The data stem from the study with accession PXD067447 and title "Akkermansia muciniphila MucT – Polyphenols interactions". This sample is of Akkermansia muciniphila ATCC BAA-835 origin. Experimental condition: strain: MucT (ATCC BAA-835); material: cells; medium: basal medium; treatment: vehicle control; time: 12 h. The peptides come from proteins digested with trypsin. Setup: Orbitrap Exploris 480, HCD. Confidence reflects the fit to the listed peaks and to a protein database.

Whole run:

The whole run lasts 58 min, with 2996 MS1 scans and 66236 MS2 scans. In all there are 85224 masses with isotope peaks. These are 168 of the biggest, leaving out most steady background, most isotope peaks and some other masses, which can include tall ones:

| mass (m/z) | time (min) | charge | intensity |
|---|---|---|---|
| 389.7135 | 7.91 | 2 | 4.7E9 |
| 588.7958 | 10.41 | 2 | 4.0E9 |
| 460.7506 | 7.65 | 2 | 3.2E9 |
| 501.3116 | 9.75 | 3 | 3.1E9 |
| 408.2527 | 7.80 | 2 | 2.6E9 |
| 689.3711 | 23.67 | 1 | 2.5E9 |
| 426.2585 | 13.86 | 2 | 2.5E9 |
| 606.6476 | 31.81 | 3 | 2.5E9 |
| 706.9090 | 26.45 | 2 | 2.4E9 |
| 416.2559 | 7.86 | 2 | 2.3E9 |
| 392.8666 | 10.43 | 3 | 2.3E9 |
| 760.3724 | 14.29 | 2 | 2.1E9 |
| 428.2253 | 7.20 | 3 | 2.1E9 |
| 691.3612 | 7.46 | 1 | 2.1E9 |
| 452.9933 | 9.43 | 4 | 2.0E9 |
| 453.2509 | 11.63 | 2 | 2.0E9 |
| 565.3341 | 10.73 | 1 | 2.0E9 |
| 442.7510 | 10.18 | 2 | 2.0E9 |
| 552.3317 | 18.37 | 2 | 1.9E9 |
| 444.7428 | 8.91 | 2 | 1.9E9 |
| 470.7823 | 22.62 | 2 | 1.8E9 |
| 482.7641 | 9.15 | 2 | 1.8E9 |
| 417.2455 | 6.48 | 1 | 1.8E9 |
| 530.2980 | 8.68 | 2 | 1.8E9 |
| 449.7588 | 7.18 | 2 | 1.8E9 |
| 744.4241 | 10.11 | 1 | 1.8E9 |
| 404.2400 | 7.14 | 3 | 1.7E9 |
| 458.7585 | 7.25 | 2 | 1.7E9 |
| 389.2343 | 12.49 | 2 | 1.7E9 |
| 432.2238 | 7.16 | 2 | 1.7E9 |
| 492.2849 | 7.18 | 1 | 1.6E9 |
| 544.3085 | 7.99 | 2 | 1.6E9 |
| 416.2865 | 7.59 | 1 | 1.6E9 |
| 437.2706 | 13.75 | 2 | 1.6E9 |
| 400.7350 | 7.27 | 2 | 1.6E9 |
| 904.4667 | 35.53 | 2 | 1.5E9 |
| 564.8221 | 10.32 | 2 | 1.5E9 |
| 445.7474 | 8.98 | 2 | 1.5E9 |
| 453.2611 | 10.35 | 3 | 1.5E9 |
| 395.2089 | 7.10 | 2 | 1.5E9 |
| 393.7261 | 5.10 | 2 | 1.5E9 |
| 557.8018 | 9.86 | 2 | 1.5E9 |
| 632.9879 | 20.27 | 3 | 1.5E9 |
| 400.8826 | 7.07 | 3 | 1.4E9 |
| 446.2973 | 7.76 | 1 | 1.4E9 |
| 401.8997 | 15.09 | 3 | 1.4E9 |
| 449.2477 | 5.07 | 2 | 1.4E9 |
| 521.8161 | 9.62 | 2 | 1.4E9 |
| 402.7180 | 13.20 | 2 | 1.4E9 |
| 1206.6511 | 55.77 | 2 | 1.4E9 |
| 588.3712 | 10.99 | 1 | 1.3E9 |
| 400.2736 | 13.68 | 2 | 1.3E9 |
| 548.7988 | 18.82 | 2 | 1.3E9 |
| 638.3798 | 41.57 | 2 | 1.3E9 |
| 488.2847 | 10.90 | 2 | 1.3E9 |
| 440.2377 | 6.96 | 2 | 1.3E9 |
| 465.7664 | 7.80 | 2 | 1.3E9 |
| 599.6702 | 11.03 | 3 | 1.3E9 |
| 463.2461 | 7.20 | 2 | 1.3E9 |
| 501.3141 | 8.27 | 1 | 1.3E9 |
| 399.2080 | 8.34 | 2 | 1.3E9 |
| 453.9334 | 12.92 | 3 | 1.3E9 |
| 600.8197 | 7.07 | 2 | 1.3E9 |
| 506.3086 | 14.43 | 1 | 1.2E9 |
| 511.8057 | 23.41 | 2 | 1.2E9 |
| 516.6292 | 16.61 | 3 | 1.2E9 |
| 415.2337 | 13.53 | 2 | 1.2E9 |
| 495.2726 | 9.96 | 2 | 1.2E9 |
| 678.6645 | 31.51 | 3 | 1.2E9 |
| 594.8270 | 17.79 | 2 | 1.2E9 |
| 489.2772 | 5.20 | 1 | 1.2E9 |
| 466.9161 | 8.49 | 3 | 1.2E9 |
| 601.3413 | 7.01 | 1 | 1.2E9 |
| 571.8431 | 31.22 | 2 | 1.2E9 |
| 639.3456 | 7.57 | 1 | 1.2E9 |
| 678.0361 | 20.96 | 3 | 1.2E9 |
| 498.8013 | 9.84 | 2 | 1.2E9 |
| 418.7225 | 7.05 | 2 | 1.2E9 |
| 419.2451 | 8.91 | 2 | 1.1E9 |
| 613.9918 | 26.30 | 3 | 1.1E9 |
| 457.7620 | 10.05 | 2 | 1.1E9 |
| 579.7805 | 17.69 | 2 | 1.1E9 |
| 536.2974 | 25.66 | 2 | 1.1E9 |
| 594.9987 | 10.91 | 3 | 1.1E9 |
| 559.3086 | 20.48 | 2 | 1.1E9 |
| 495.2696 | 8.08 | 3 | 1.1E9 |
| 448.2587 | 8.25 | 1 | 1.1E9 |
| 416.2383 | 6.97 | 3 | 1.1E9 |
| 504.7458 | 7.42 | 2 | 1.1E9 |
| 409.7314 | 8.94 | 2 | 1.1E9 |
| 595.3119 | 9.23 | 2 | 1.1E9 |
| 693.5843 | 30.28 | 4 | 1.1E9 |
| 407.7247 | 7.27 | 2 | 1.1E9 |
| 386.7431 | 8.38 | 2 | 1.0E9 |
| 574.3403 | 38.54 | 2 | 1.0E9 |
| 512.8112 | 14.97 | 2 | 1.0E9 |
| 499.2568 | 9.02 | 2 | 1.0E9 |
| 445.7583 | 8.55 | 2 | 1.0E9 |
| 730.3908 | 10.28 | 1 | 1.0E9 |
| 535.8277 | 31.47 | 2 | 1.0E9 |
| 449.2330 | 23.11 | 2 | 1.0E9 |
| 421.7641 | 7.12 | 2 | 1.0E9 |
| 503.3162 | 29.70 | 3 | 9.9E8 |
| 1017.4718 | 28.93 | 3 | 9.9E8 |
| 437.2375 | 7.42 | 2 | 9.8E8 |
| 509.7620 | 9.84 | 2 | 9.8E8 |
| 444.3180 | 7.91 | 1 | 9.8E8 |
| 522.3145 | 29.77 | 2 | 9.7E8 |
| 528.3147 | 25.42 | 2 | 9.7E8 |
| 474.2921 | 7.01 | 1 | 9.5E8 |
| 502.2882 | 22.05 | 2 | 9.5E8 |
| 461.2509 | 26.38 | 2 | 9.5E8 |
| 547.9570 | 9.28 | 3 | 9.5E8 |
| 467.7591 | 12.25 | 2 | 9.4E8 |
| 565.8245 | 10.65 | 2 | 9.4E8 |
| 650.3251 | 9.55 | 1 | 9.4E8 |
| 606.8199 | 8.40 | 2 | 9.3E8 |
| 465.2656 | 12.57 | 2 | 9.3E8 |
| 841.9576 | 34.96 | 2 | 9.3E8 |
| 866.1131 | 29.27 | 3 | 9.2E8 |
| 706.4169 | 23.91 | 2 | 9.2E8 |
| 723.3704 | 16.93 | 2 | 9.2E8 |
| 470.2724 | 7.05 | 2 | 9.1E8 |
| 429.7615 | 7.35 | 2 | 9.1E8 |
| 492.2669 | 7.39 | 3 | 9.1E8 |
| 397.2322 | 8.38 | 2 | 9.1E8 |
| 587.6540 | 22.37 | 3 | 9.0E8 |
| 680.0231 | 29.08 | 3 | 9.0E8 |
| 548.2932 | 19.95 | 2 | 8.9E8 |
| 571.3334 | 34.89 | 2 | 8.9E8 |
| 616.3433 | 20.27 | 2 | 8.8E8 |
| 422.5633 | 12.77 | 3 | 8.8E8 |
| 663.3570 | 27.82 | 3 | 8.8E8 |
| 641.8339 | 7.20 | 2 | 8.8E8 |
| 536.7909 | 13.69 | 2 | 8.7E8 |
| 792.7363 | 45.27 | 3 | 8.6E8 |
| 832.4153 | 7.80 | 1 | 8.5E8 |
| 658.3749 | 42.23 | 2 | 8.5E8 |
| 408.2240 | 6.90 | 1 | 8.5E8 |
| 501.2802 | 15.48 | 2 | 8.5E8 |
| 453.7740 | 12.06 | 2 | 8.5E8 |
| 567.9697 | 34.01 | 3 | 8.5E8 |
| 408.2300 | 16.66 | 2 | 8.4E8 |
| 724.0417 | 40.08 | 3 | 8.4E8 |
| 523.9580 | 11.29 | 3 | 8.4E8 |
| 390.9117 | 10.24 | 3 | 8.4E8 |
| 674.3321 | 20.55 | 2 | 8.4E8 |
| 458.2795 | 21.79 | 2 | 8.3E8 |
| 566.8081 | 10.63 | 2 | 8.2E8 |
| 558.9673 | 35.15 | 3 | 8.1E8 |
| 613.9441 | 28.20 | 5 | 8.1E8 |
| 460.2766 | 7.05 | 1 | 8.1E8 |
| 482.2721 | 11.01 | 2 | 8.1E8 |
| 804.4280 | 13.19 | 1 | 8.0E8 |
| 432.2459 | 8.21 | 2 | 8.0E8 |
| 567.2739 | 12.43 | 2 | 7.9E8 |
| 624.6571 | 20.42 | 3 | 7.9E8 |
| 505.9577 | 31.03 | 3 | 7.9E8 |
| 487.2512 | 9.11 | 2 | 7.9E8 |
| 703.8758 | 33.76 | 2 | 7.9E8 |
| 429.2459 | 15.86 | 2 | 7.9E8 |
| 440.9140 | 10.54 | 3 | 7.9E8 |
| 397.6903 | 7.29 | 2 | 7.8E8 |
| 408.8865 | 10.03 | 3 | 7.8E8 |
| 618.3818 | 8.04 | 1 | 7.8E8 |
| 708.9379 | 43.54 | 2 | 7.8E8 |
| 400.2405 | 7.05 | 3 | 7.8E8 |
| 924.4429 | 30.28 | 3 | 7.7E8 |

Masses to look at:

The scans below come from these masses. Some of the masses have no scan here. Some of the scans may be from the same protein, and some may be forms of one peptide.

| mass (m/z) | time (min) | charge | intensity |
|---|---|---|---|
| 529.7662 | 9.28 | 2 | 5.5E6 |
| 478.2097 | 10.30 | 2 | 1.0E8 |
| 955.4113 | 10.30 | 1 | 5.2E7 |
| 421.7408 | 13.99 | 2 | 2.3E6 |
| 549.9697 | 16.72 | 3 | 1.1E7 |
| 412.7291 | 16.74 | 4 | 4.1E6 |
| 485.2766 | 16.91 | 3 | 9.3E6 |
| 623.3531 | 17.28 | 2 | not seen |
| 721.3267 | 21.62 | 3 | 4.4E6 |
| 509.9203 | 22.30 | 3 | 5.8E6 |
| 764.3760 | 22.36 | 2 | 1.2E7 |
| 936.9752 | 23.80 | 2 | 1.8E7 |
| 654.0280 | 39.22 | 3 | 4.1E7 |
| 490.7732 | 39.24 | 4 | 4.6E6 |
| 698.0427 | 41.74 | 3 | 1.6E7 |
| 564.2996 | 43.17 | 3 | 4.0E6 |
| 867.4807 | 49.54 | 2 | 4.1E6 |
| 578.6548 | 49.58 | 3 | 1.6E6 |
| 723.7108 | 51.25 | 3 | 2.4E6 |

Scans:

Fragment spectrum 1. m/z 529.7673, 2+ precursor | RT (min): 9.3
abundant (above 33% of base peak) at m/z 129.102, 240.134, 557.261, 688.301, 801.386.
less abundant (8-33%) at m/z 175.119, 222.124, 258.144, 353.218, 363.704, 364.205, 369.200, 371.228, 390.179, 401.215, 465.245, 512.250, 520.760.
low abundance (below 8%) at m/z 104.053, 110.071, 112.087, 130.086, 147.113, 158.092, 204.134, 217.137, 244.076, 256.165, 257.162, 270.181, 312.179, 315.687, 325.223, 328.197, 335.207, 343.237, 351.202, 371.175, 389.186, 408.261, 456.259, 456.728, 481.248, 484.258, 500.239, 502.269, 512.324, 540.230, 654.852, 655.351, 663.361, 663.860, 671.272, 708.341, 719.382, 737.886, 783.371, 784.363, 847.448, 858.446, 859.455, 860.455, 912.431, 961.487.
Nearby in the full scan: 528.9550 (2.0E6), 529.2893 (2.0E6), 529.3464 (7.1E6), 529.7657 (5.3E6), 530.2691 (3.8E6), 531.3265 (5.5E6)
Top hit: EKIMGMGHR (almost certain)
Source protein: Citrate synthase (Amuc_1572, B2ULK6)
Interpreted peaks: 104.053 (imm M), 110.071 (imm H), 112.087 (imm R-17), 158.092 (y1-17), 175.119 (y1), 240.134 (b2-18), 258.144 (b2), 312.179 (y2), 343.237 (a3), 353.218 (b3-18), 369.200 (y3), 371.228 (b3), 456.728 (y8-17^2), 465.245 (y8^2), 484.258 (b4-18), 500.239 (y4), 502.269 (b4), 520.760 (p-18^2), 540.230 (y5-17), 557.261 (y5), 671.272 (y6-17), 688.301 (y6), 784.363 (y7-17), 801.386 (y7)

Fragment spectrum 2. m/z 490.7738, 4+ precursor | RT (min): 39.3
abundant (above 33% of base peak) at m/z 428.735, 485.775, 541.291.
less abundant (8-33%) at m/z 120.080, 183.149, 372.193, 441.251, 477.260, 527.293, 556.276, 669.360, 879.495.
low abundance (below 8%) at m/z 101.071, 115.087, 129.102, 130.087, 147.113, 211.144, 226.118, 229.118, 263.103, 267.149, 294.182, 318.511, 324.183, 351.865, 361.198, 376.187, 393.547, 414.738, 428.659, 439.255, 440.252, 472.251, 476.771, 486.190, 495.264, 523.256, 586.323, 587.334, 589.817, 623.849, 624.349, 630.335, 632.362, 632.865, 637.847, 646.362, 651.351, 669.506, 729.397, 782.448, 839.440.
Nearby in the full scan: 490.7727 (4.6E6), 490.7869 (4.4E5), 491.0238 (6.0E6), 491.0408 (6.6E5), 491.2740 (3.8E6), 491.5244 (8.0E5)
Top hit: LRSDRDLPQPILDFFK (almost certain)
Source protein: Citrate synthase (Amuc_1572, B2ULK6)
Interpreted peaks: 101.071 (imm Q), 120.080 (imm F), 129.102 (y1-18), 130.087 (y1-17), 147.113 (y1), 183.149 (internal-LP-28), 211.144 (internal-LP), 226.118 (internal-PQ), 229.118 (internal-DL), 263.103 (internal-DF), 294.182 (y2), 318.511 (b8^3), 361.198 (b9^3), 372.193 (b6^2), 376.187 (internal-LDF), 393.547 (b10^3), 428.735 (b7^2), 439.255 (internal-PILD), 440.252 (y7^2), 441.251 (y3), 472.251 (b4), 477.260 (b8^2), 523.256 (internal-LDFF), 541.291 (b9^2), 556.276 (y4), 586.323 (internal-PILDF), 589.817 (b10^2), 637.847 (b11-17^2), 646.362 (b11^2), 651.351 (y5-18), 669.360 (y5), 782.448 (y6), 839.440 (b7-17), 879.495 (y7)

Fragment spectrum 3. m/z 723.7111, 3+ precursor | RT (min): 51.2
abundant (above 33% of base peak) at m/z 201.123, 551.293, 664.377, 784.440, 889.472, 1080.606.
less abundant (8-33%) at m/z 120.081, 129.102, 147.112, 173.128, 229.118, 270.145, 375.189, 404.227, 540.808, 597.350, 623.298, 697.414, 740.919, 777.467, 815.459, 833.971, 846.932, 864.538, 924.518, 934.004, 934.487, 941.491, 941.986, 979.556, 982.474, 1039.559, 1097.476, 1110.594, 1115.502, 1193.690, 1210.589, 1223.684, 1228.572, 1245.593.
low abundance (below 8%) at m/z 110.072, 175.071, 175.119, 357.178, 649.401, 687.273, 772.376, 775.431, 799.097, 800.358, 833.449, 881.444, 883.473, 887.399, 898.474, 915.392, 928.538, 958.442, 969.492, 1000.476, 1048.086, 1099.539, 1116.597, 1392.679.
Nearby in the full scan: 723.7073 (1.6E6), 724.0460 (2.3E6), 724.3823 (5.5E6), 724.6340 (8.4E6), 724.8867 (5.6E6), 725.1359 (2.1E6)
Top hit: SSISEEANKLADFILFTQR (almost certain)
Source protein: Transcriptional regulator, MarR family (Amuc_1701, B2UM75)
Interpreted peaks: 120.081 (imm F), 173.128 (internal-SI-28), 175.071 (b2), 175.119 (y1), 201.123 (internal-SI), 270.145 (b3-18), 357.178 (b4-18), 375.189 (b4), 404.227 (y3), 551.293 (y4), 623.298 (b12^2), 664.377 (y5), 777.467 (y6), 833.449 (y14^2), 889.472 (y15-17^2), 924.518 (y7), 941.491 (y16^2), 941.986 (y16^2 13C), 1039.559 (y8), 1110.594 (y9), 1223.684 (y10), 1228.572 (b12-17), 1245.593 (b12), 1392.679 (b13)
Likely also present: DLGDVYHDISLVSSSLLTDSKFGGLKK/4 at m/z 724.38, with 147.112 (y1), 229.118 (b2), 649.401 (y6), 800.358 (b7), 979.556 (y9), 1080.606 (y10), 1115.502 (b10), 1193.690 (y11)

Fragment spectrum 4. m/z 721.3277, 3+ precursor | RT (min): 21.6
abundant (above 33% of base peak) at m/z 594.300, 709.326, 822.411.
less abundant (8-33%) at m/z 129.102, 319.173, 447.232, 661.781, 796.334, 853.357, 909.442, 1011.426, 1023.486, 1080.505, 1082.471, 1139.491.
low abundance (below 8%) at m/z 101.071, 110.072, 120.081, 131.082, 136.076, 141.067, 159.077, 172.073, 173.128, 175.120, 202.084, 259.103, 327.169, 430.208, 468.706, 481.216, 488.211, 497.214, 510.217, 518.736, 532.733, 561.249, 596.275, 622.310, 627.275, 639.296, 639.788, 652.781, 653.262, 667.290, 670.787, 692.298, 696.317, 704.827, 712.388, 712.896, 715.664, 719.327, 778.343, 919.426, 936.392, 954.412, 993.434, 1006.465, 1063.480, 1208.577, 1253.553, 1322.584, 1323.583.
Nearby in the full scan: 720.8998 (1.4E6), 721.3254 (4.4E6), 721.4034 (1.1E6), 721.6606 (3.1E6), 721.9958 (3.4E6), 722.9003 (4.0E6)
Top hit: GTQGHWEGTGAGNSIDFQGSR (almost certain)
Source protein: DUF58 domain-containing protein (Amuc_1166, B2URA6)
Interpreted peaks: 101.071 (imm Q), 110.072 (imm H), 120.081 (imm F), 131.082 (a2), 141.067 (b2-18), 159.077 (b2), 172.073 (internal-GN), 175.120 (y1), 202.084 (internal-NS), 259.103 (internal-GNS), 319.173 (y3), 430.208 (y4-17), 447.232 (y4), 468.706 (b9-18^2), 481.216 (b5), 497.214 (b10-18^2), 532.733 (b11-18^2), 561.249 (b12-18^2), 594.300 (y5), 596.275 (y12-17^2), 627.275 (b13^2), 661.781 (b14-18^2), 667.290 (b6), 670.787 (b14^2), 692.298 (y6-17), 709.326 (y6), 715.664 (p-17^3), 796.334 (b7), 822.411 (y7), 853.357 (b8), 909.442 (y8), 936.392 (b9-18), 954.412 (b9), 993.434 (b10-18), 1006.465 (y9-17), 1011.426 (b10), 1023.486 (y9), 1063.480 (y10-17), 1080.505 (y10), 1082.471 (b11), 1139.491 (b12), 1208.577 (y12)

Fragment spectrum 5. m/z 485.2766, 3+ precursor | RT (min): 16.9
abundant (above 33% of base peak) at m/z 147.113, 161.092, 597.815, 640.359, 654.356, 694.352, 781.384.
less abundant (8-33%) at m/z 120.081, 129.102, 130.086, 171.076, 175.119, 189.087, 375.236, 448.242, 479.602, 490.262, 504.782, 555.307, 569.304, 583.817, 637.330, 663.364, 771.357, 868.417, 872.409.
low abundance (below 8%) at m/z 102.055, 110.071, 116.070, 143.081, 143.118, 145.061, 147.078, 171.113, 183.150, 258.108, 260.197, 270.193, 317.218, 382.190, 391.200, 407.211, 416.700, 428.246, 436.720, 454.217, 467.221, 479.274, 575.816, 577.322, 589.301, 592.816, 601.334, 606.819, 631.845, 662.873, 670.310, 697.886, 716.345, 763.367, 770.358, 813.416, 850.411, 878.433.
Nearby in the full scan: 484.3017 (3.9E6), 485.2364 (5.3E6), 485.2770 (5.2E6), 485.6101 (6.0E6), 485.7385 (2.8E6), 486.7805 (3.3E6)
Top hit: RLPNREELEGIK (almost certain)
Source protein: Citrate synthase (Amuc_1572, B2ULK6)
Interpreted peaks: 102.055 (imm E), 129.102 (y1-18), 130.086 (y1-17), 143.118 (internal-GI-28), 147.113 (y1), 171.113 (internal-GI), 175.119 (b3-18^2), 260.197 (y2), 270.193 (b2), 317.218 (y3), 428.246 (y4-18), 448.242 (b7^2), 479.274 (p-18^3), 479.602 (p-17^3), 504.782 (b8^2), 569.304 (b9^2), 583.817 (y10-18^2), 589.301 (b10-17^2), 592.816 (y10^2), 597.815 (b10^2), 640.359 (y11-18^2), 654.356 (b11^2)
Likely also present: TSSGFDSIR/2 at m/z 485.24, with 189.087 (b2), 375.236 (y3), 490.262 (y4), 637.330 (y5), 694.352 (y6), 781.384 (y7), 868.417 (y8)

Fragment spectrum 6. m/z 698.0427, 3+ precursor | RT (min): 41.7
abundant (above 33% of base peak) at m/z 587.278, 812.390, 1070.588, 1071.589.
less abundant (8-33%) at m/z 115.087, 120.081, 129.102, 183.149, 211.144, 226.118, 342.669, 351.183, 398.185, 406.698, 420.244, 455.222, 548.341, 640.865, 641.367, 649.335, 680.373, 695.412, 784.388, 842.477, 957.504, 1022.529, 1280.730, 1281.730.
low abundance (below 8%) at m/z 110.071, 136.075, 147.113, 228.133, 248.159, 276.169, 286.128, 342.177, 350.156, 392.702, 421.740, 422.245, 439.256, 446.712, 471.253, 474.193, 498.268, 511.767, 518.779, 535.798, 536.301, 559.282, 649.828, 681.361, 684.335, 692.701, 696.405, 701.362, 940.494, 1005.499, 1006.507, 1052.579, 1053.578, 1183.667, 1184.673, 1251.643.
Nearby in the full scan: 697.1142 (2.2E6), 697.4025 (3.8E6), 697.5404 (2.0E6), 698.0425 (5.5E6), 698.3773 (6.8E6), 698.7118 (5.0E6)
Top hit: SDRDLPQPILDFFKTATK (almost certain)
Source protein: Citrate synthase (Amuc_1572, B2ULK6)
Interpreted peaks: 120.081 (imm F), 129.102 (y1-18), 147.113 (y1), 183.149 (internal-LP-28), 211.144 (internal-LP), 226.118 (internal-PQ), 248.159 (y2), 276.169 (internal-FK), 342.669 (b6^2), 398.185 (b7-17^2), 406.698 (b7^2), 420.244 (y4), 421.740 (y7^2), 439.256 (internal-PILD), 446.712 (b8-17^2), 455.222 (b8^2), 474.193 (b4), 511.767 (b9^2), 535.798 (y9^2), 536.301 (y9^2 13C), 548.341 (y5), 559.282 (a5), 587.278 (b5), 640.865 (y11^2), 684.335 (b6), 695.412 (y6), 812.390 (b7), 842.477 (y7), 957.504 (y8), 1005.499 (b9-17), 1006.507 (b9-17 13C), 1022.529 (b9), 1052.579 (y9-18), 1053.578 (y9-18 13C), 1070.588 (y9), 1183.667 (y10), 1280.730 (y11)

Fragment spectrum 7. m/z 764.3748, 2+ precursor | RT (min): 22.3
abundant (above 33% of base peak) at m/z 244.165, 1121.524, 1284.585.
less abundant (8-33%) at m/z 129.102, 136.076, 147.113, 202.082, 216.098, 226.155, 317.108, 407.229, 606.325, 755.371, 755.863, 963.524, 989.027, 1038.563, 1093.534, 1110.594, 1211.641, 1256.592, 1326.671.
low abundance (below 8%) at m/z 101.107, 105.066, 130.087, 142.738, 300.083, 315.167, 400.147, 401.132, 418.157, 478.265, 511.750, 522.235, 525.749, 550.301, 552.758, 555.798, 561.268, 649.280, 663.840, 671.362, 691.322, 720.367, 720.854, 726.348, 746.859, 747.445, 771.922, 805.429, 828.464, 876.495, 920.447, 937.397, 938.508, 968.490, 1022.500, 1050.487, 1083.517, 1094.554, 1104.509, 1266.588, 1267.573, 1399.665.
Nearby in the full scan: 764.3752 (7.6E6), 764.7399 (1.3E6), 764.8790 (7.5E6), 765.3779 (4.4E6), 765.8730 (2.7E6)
Top hit: SNDTFSERLAYPK (almost certain)
Source protein: Citrate synthase (Amuc_1572, B2ULK6)
Interpreted peaks: 101.107 (imm K), 129.102 (y1-18), 130.087 (y1-17), 136.076 (imm Y), 147.113 (y1), 202.082 (b2), 226.155 (y2-18), 244.165 (y2), 300.083 (b3-17), 317.108 (b3), 400.147 (b4-18), 401.132 (b4-17), 407.229 (y3), 418.157 (b4), 478.265 (y4), 525.749 (b9^2), 555.798 (y9^2), 561.268 (b10^2), 606.325 (y10^2), 663.840 (y11^2), 691.322 (b12^2), 720.854 (y12^2), 747.445 (y6), 755.371 (p-18^2), 755.863 (p-17^2), 876.495 (y7), 937.397 (b8), 963.524 (y8), 1050.487 (b9), 1093.534 (a10), 1110.594 (y9), 1121.524 (b10), 1211.641 (y10), 1256.592 (a11), 1266.588 (b11-18), 1284.585 (b11), 1326.671 (y11)

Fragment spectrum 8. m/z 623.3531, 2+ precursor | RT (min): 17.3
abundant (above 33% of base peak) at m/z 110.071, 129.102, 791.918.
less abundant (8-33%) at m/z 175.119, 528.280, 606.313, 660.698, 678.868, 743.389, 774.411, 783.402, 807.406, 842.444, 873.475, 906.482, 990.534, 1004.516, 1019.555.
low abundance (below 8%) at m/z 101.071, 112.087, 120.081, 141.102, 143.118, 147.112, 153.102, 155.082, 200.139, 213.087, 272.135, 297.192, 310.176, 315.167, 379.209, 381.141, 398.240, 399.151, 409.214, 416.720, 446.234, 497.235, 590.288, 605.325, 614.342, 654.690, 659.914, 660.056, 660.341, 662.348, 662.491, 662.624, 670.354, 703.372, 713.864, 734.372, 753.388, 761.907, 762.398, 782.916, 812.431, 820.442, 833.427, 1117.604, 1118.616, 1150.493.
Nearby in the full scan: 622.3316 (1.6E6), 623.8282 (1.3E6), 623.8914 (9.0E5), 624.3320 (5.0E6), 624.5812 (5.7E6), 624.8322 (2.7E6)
Top hit: KIMVAITQEGR (highly likely)
Source protein: Transcriptional regulator, MarR family (Amuc_1701, B2UM75)
Interpreted peaks: 101.071 (imm Q), 112.087 (imm R-17), 175.119 (y1), 590.288 (y5), 614.342 (p-18^2), 703.372 (y6), 774.411 (y7), 873.475 (y8), 1004.516 (y9), 1117.604 (y10), 1118.616 (y10 13C)

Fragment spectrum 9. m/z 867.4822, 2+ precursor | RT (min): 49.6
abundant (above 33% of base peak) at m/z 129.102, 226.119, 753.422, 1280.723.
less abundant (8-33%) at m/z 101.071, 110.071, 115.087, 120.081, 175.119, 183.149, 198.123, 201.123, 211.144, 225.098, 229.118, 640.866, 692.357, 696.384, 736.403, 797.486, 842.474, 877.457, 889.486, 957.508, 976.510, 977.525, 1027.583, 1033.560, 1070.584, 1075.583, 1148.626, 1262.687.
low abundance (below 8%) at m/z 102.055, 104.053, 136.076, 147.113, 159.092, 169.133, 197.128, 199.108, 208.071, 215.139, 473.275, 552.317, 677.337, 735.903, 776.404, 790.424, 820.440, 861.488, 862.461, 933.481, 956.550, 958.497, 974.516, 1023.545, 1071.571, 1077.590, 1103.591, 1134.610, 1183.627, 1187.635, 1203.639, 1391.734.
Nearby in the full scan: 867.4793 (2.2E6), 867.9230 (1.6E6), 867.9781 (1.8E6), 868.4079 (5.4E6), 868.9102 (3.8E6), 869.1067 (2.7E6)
Compared with scan 6, the neutral mass is about 358.16 Da lighter. Shared peaks include scan 6's y1, y7, y8, y9, y11 and y11^2. Shifted by that mass: scan 6's b5 to 229.118 (b2 here).
Top hit: DLPQPILDFFKTATK (highly likely)
Source protein: Citrate synthase (Amuc_1572, B2ULK6)
Interpreted peaks: 101.071 (imm Q), 120.081 (imm F), 129.102 (y1-18), 147.113 (y1), 201.123 (a2), 229.118 (b2), 640.866 (y11^2), 696.384 (y12-17^2), 753.422 (y13^2), 842.474 (y7), 957.508 (y8), 1070.584 (y9), 1280.723 (y11)

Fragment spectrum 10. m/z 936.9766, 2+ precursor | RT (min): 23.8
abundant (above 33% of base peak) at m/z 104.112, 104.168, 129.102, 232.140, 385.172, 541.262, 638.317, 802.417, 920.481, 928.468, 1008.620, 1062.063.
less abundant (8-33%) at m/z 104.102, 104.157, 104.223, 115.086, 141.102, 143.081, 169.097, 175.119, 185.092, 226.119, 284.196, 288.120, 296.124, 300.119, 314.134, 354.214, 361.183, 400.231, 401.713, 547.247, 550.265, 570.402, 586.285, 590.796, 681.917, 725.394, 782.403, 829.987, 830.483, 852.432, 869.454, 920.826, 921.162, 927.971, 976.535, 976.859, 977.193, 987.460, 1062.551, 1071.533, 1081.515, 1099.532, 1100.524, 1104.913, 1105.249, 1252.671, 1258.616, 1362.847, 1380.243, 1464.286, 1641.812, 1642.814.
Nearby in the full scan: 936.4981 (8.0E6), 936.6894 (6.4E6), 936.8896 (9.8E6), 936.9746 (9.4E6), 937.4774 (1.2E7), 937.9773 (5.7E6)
Top hit: GIIANESALSDVRGEEGR (highly likely)
Source protein: Citrate synthase (Amuc_1572, B2ULK6)
Interpreted peaks: 175.119 (y1), 232.140 (y2), 284.196 (b3), 288.120 (internal-ESA), 361.183 (y3), 547.247 (y5), 586.285 (y11-17^2), 638.317 (y12^2), 802.417 (y7), 927.971 (p-18^2), 928.468 (p-17^2), 1071.533 (b11), 1100.524 (y10-17), 1641.812 (b16), 1642.814 (b16 13C)

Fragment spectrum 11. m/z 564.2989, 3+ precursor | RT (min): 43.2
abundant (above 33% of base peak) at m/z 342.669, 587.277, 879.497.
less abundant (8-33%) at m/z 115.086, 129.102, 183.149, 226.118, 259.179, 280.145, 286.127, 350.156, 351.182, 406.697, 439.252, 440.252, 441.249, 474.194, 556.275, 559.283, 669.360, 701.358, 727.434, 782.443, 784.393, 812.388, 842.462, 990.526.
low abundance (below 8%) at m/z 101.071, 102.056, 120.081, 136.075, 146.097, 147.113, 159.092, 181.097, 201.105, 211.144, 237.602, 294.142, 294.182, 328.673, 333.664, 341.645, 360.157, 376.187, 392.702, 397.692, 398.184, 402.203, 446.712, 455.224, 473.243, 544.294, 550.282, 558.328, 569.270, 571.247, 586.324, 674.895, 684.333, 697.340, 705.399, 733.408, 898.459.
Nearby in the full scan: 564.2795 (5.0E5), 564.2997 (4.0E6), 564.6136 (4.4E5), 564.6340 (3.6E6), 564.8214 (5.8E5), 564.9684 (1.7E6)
Compared with scan 2, the neutral mass is about 269.19 Da lighter. Shared peaks include that scan's y1, y2, y3, y4, y5, y6, y7 and y7^2. Moved by the same mass, divided by the ion's charge: scan 2's b6^2 to 237.602 (b4^2 here), b7^2 to 294.142 (b5^2 here), b8^2 to 342.669 (b6^2 here), b9^2 to 406.697 (b7^2 here), b10^2 to 455.224 (b8^2 here).
Top hit: SDRDLPQPILDFFK (almost certain)
Source protein: Citrate synthase (Amuc_1572, B2ULK6)
Interpreted peaks: 101.071 (imm Q), 120.081 (imm F), 129.102 (y1-18), 147.113 (y1), 183.149 (internal-LP-28), 211.144 (internal-LP), 226.118 (internal-PQ), 237.602 (b4^2), 294.142 (b5^2), 294.182 (y2), 333.664 (b6-18^2), 342.669 (b6^2), 376.187 (internal-LDF), 397.692 (b7-18^2), 398.184 (b7-17^2), 406.697 (b7^2), 439.252 (internal-PILD), 440.252 (y7^2), 441.249 (y3), 446.712 (b8-17^2), 455.224 (b8^2), 474.194 (b4), 544.294 (y9-17^2), 556.275 (y4), 559.283 (a5), 569.270 (b5-18), 586.324 (internal-PILDF), 587.277 (b5), 669.360 (y5), 684.333 (b6), 782.443 (y6), 784.393 (a7), 812.388 (b7), 879.497 (y7), 990.526 (y8-17)

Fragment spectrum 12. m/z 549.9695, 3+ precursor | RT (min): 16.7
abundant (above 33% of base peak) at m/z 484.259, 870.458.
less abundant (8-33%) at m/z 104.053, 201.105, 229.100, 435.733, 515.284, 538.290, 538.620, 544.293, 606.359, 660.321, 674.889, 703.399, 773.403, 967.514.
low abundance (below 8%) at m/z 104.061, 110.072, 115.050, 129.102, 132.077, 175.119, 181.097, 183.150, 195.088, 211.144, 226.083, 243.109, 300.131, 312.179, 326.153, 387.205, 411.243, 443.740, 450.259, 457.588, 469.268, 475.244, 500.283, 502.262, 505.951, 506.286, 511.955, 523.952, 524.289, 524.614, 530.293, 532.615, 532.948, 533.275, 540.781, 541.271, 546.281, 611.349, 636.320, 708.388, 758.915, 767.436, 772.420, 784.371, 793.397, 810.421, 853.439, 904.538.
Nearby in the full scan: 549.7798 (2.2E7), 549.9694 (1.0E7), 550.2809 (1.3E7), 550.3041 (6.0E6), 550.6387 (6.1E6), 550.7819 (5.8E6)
Top hit: NQGHLVLIRDETPR (almost certain)
Source protein: histidine kinase (Amuc_0311, B2UMU7)
Interpreted peaks: 110.072 (imm H), 175.119 (y1), 226.083 (b2-17), 243.109 (b2), 300.131 (b3), 443.740 (y7^2), 450.259 (y11^3), 469.268 (y12^3), 500.283 (y8^2), 502.262 (y4), 511.955 (y13^3), 544.293 (p-17^3), 606.359 (y10^2), 674.889 (y11^2), 703.399 (y12^2), 758.915 (y13-17^2), 767.436 (y13^2)
Likely also present: MPPLNAYHR/2 at m/z 549.78, with 229.100 (b2), 312.179 (y2), 326.153 (b3), 475.244 (y3), 546.281 (y4), 660.321 (y5), 773.403 (y6), 870.458 (y7), 967.514 (y8)

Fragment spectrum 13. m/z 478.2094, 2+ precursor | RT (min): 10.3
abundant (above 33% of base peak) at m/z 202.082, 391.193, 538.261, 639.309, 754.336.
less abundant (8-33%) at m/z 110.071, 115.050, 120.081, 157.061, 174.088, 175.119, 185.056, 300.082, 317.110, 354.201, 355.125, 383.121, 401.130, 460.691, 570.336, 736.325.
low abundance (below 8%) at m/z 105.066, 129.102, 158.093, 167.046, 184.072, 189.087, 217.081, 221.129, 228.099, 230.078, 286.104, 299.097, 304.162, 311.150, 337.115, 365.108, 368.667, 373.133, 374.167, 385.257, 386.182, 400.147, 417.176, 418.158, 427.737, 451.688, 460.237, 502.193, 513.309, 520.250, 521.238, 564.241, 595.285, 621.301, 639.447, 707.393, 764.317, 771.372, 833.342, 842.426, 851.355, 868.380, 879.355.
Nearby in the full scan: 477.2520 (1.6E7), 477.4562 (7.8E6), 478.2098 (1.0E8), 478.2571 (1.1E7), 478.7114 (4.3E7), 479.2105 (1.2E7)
Relative to scan 7, the neutral mass is about 572.33 Da lighter. The peaks in common include that scan's b2, b3 and b4. Shifted by that mass: that scan's y6 to 175.119 (y1 here), y7 to 304.162 (y2 here), y8 to 391.193 (y3 here), y9 to 538.261 (y4 here), y10 to 639.309 (y5 here).
Top hit: SNDTFSER (almost certain)
Source protein: Citrate synthase (Amuc_1572, B2ULK6)
Interpreted peaks: 120.081 (imm F), 158.093 (y1-17), 174.088 (a2), 175.119 (y1), 184.072 (b2-18), 185.056 (b2-17), 189.087 (internal-DT-28), 202.082 (b2), 217.081 (internal-DT), 230.078 (internal-ND), 299.097 (b3-18), 300.082 (b3-17), 304.162 (y2), 311.150 (y5-18^2), 317.110 (b3), 368.667 (y6-18^2), 374.167 (y3-17), 391.193 (y3), 400.147 (b4-18), 401.130 (b4-17), 418.158 (b4), 520.250 (y4-18), 521.238 (y4-17), 538.261 (y4), 621.301 (y5-18), 639.309 (y5), 736.325 (y6-18), 754.336 (y6), 851.355 (y7-17), 868.380 (y7)

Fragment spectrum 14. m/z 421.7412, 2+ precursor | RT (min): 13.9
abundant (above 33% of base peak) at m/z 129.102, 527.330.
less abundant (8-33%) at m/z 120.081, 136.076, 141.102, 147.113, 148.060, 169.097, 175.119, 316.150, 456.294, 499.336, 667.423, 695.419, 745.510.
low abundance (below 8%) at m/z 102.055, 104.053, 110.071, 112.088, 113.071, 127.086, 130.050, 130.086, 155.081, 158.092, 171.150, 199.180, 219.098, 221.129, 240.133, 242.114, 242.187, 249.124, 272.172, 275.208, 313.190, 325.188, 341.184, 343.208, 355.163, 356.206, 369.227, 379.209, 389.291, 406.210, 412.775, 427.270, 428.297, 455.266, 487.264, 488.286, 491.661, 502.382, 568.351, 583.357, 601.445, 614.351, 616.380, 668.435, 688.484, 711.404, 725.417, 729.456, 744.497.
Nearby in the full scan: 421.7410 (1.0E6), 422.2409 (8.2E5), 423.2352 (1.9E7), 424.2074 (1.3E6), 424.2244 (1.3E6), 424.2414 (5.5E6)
Top hit: RVSLAPAE (almost certain)
Source protein: tRNA threonylcarbamoyladenosine biosynthesis protein TsaE (Amuc_0483, B2UNV1)
Interpreted peaks: 102.055 (imm E), 112.088 (imm R-17), 130.050 (y1-18), 148.060 (y1), 219.098 (y2), 240.133 (internal-APA), 316.150 (y3), 343.208 (b3), 428.297 (a4), 456.294 (b4), 499.336 (a5), 527.330 (b5), 667.423 (a7), 695.419 (b7)

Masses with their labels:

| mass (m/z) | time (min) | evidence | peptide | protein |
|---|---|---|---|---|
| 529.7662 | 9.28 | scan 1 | EKIMGMGHR | Citrate synthase (B2ULK6) |
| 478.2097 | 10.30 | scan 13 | SNDTFSER | Citrate synthase (B2ULK6) |
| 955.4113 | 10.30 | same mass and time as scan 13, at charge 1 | SNDTFSER | Citrate synthase (B2ULK6) |
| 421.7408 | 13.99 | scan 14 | RVSLAPAE | tRNA threonylcarbamoyladenosine biosynthesis protein TsaE (B2UNV1) |
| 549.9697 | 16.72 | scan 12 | NQGHLVLIRDETPR | histidine kinase (B2UMU7) |
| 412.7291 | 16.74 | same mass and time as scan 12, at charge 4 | NQGHLVLIRDETPR | histidine kinase (B2UMU7) |
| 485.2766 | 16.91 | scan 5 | RLPNREELEGIK | Citrate synthase (B2ULK6) |
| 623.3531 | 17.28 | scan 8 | KIMVAITQEGR | Transcriptional regulator, MarR family (B2UM75) |
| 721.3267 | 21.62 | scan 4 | GTQGHWEGTGAGNSIDFQGSR | DUF58 domain-containing protein (B2URA6) |
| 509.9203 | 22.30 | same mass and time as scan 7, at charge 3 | SNDTFSERLAYPK | Citrate synthase (B2ULK6) |
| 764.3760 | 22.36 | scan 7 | SNDTFSERLAYPK | Citrate synthase (B2ULK6) |
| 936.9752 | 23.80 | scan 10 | GIIANESALSDVRGEEGR | Citrate synthase (B2ULK6) |
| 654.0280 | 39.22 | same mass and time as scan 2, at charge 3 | LRSDRDLPQPILDFFK | Citrate synthase (B2ULK6) |
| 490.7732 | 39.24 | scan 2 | LRSDRDLPQPILDFFK | Citrate synthase (B2ULK6) |
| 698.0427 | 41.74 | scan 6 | SDRDLPQPILDFFKTATK | Citrate synthase (B2ULK6) |
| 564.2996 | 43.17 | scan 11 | SDRDLPQPILDFFK | Citrate synthase (B2ULK6) |
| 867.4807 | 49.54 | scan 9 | DLPQPILDFFKTATK | Citrate synthase (B2ULK6) |
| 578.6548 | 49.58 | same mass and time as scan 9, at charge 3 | DLPQPILDFFKTATK | Citrate synthase (B2ULK6) |
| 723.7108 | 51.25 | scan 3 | SSISEEANKLADFILFTQR | Transcriptional regulator, MarR family (B2UM75) |

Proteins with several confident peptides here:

- Scans 1, 2, 5, 6, 7, 9, 10, 11 and 13: 9 peptides of Citrate synthase (Amuc_1572, B2ULK6). These scans cover residues 2-14, 18-35, 63-74, 77-96 and 258-266 of its 380 residues.
- Scans 3 and 8: 2 peptides of Transcriptional regulator, MarR family (Amuc_1701, B2UM75). These scans cover residues 2-20 and 92-102 of its 144 residues.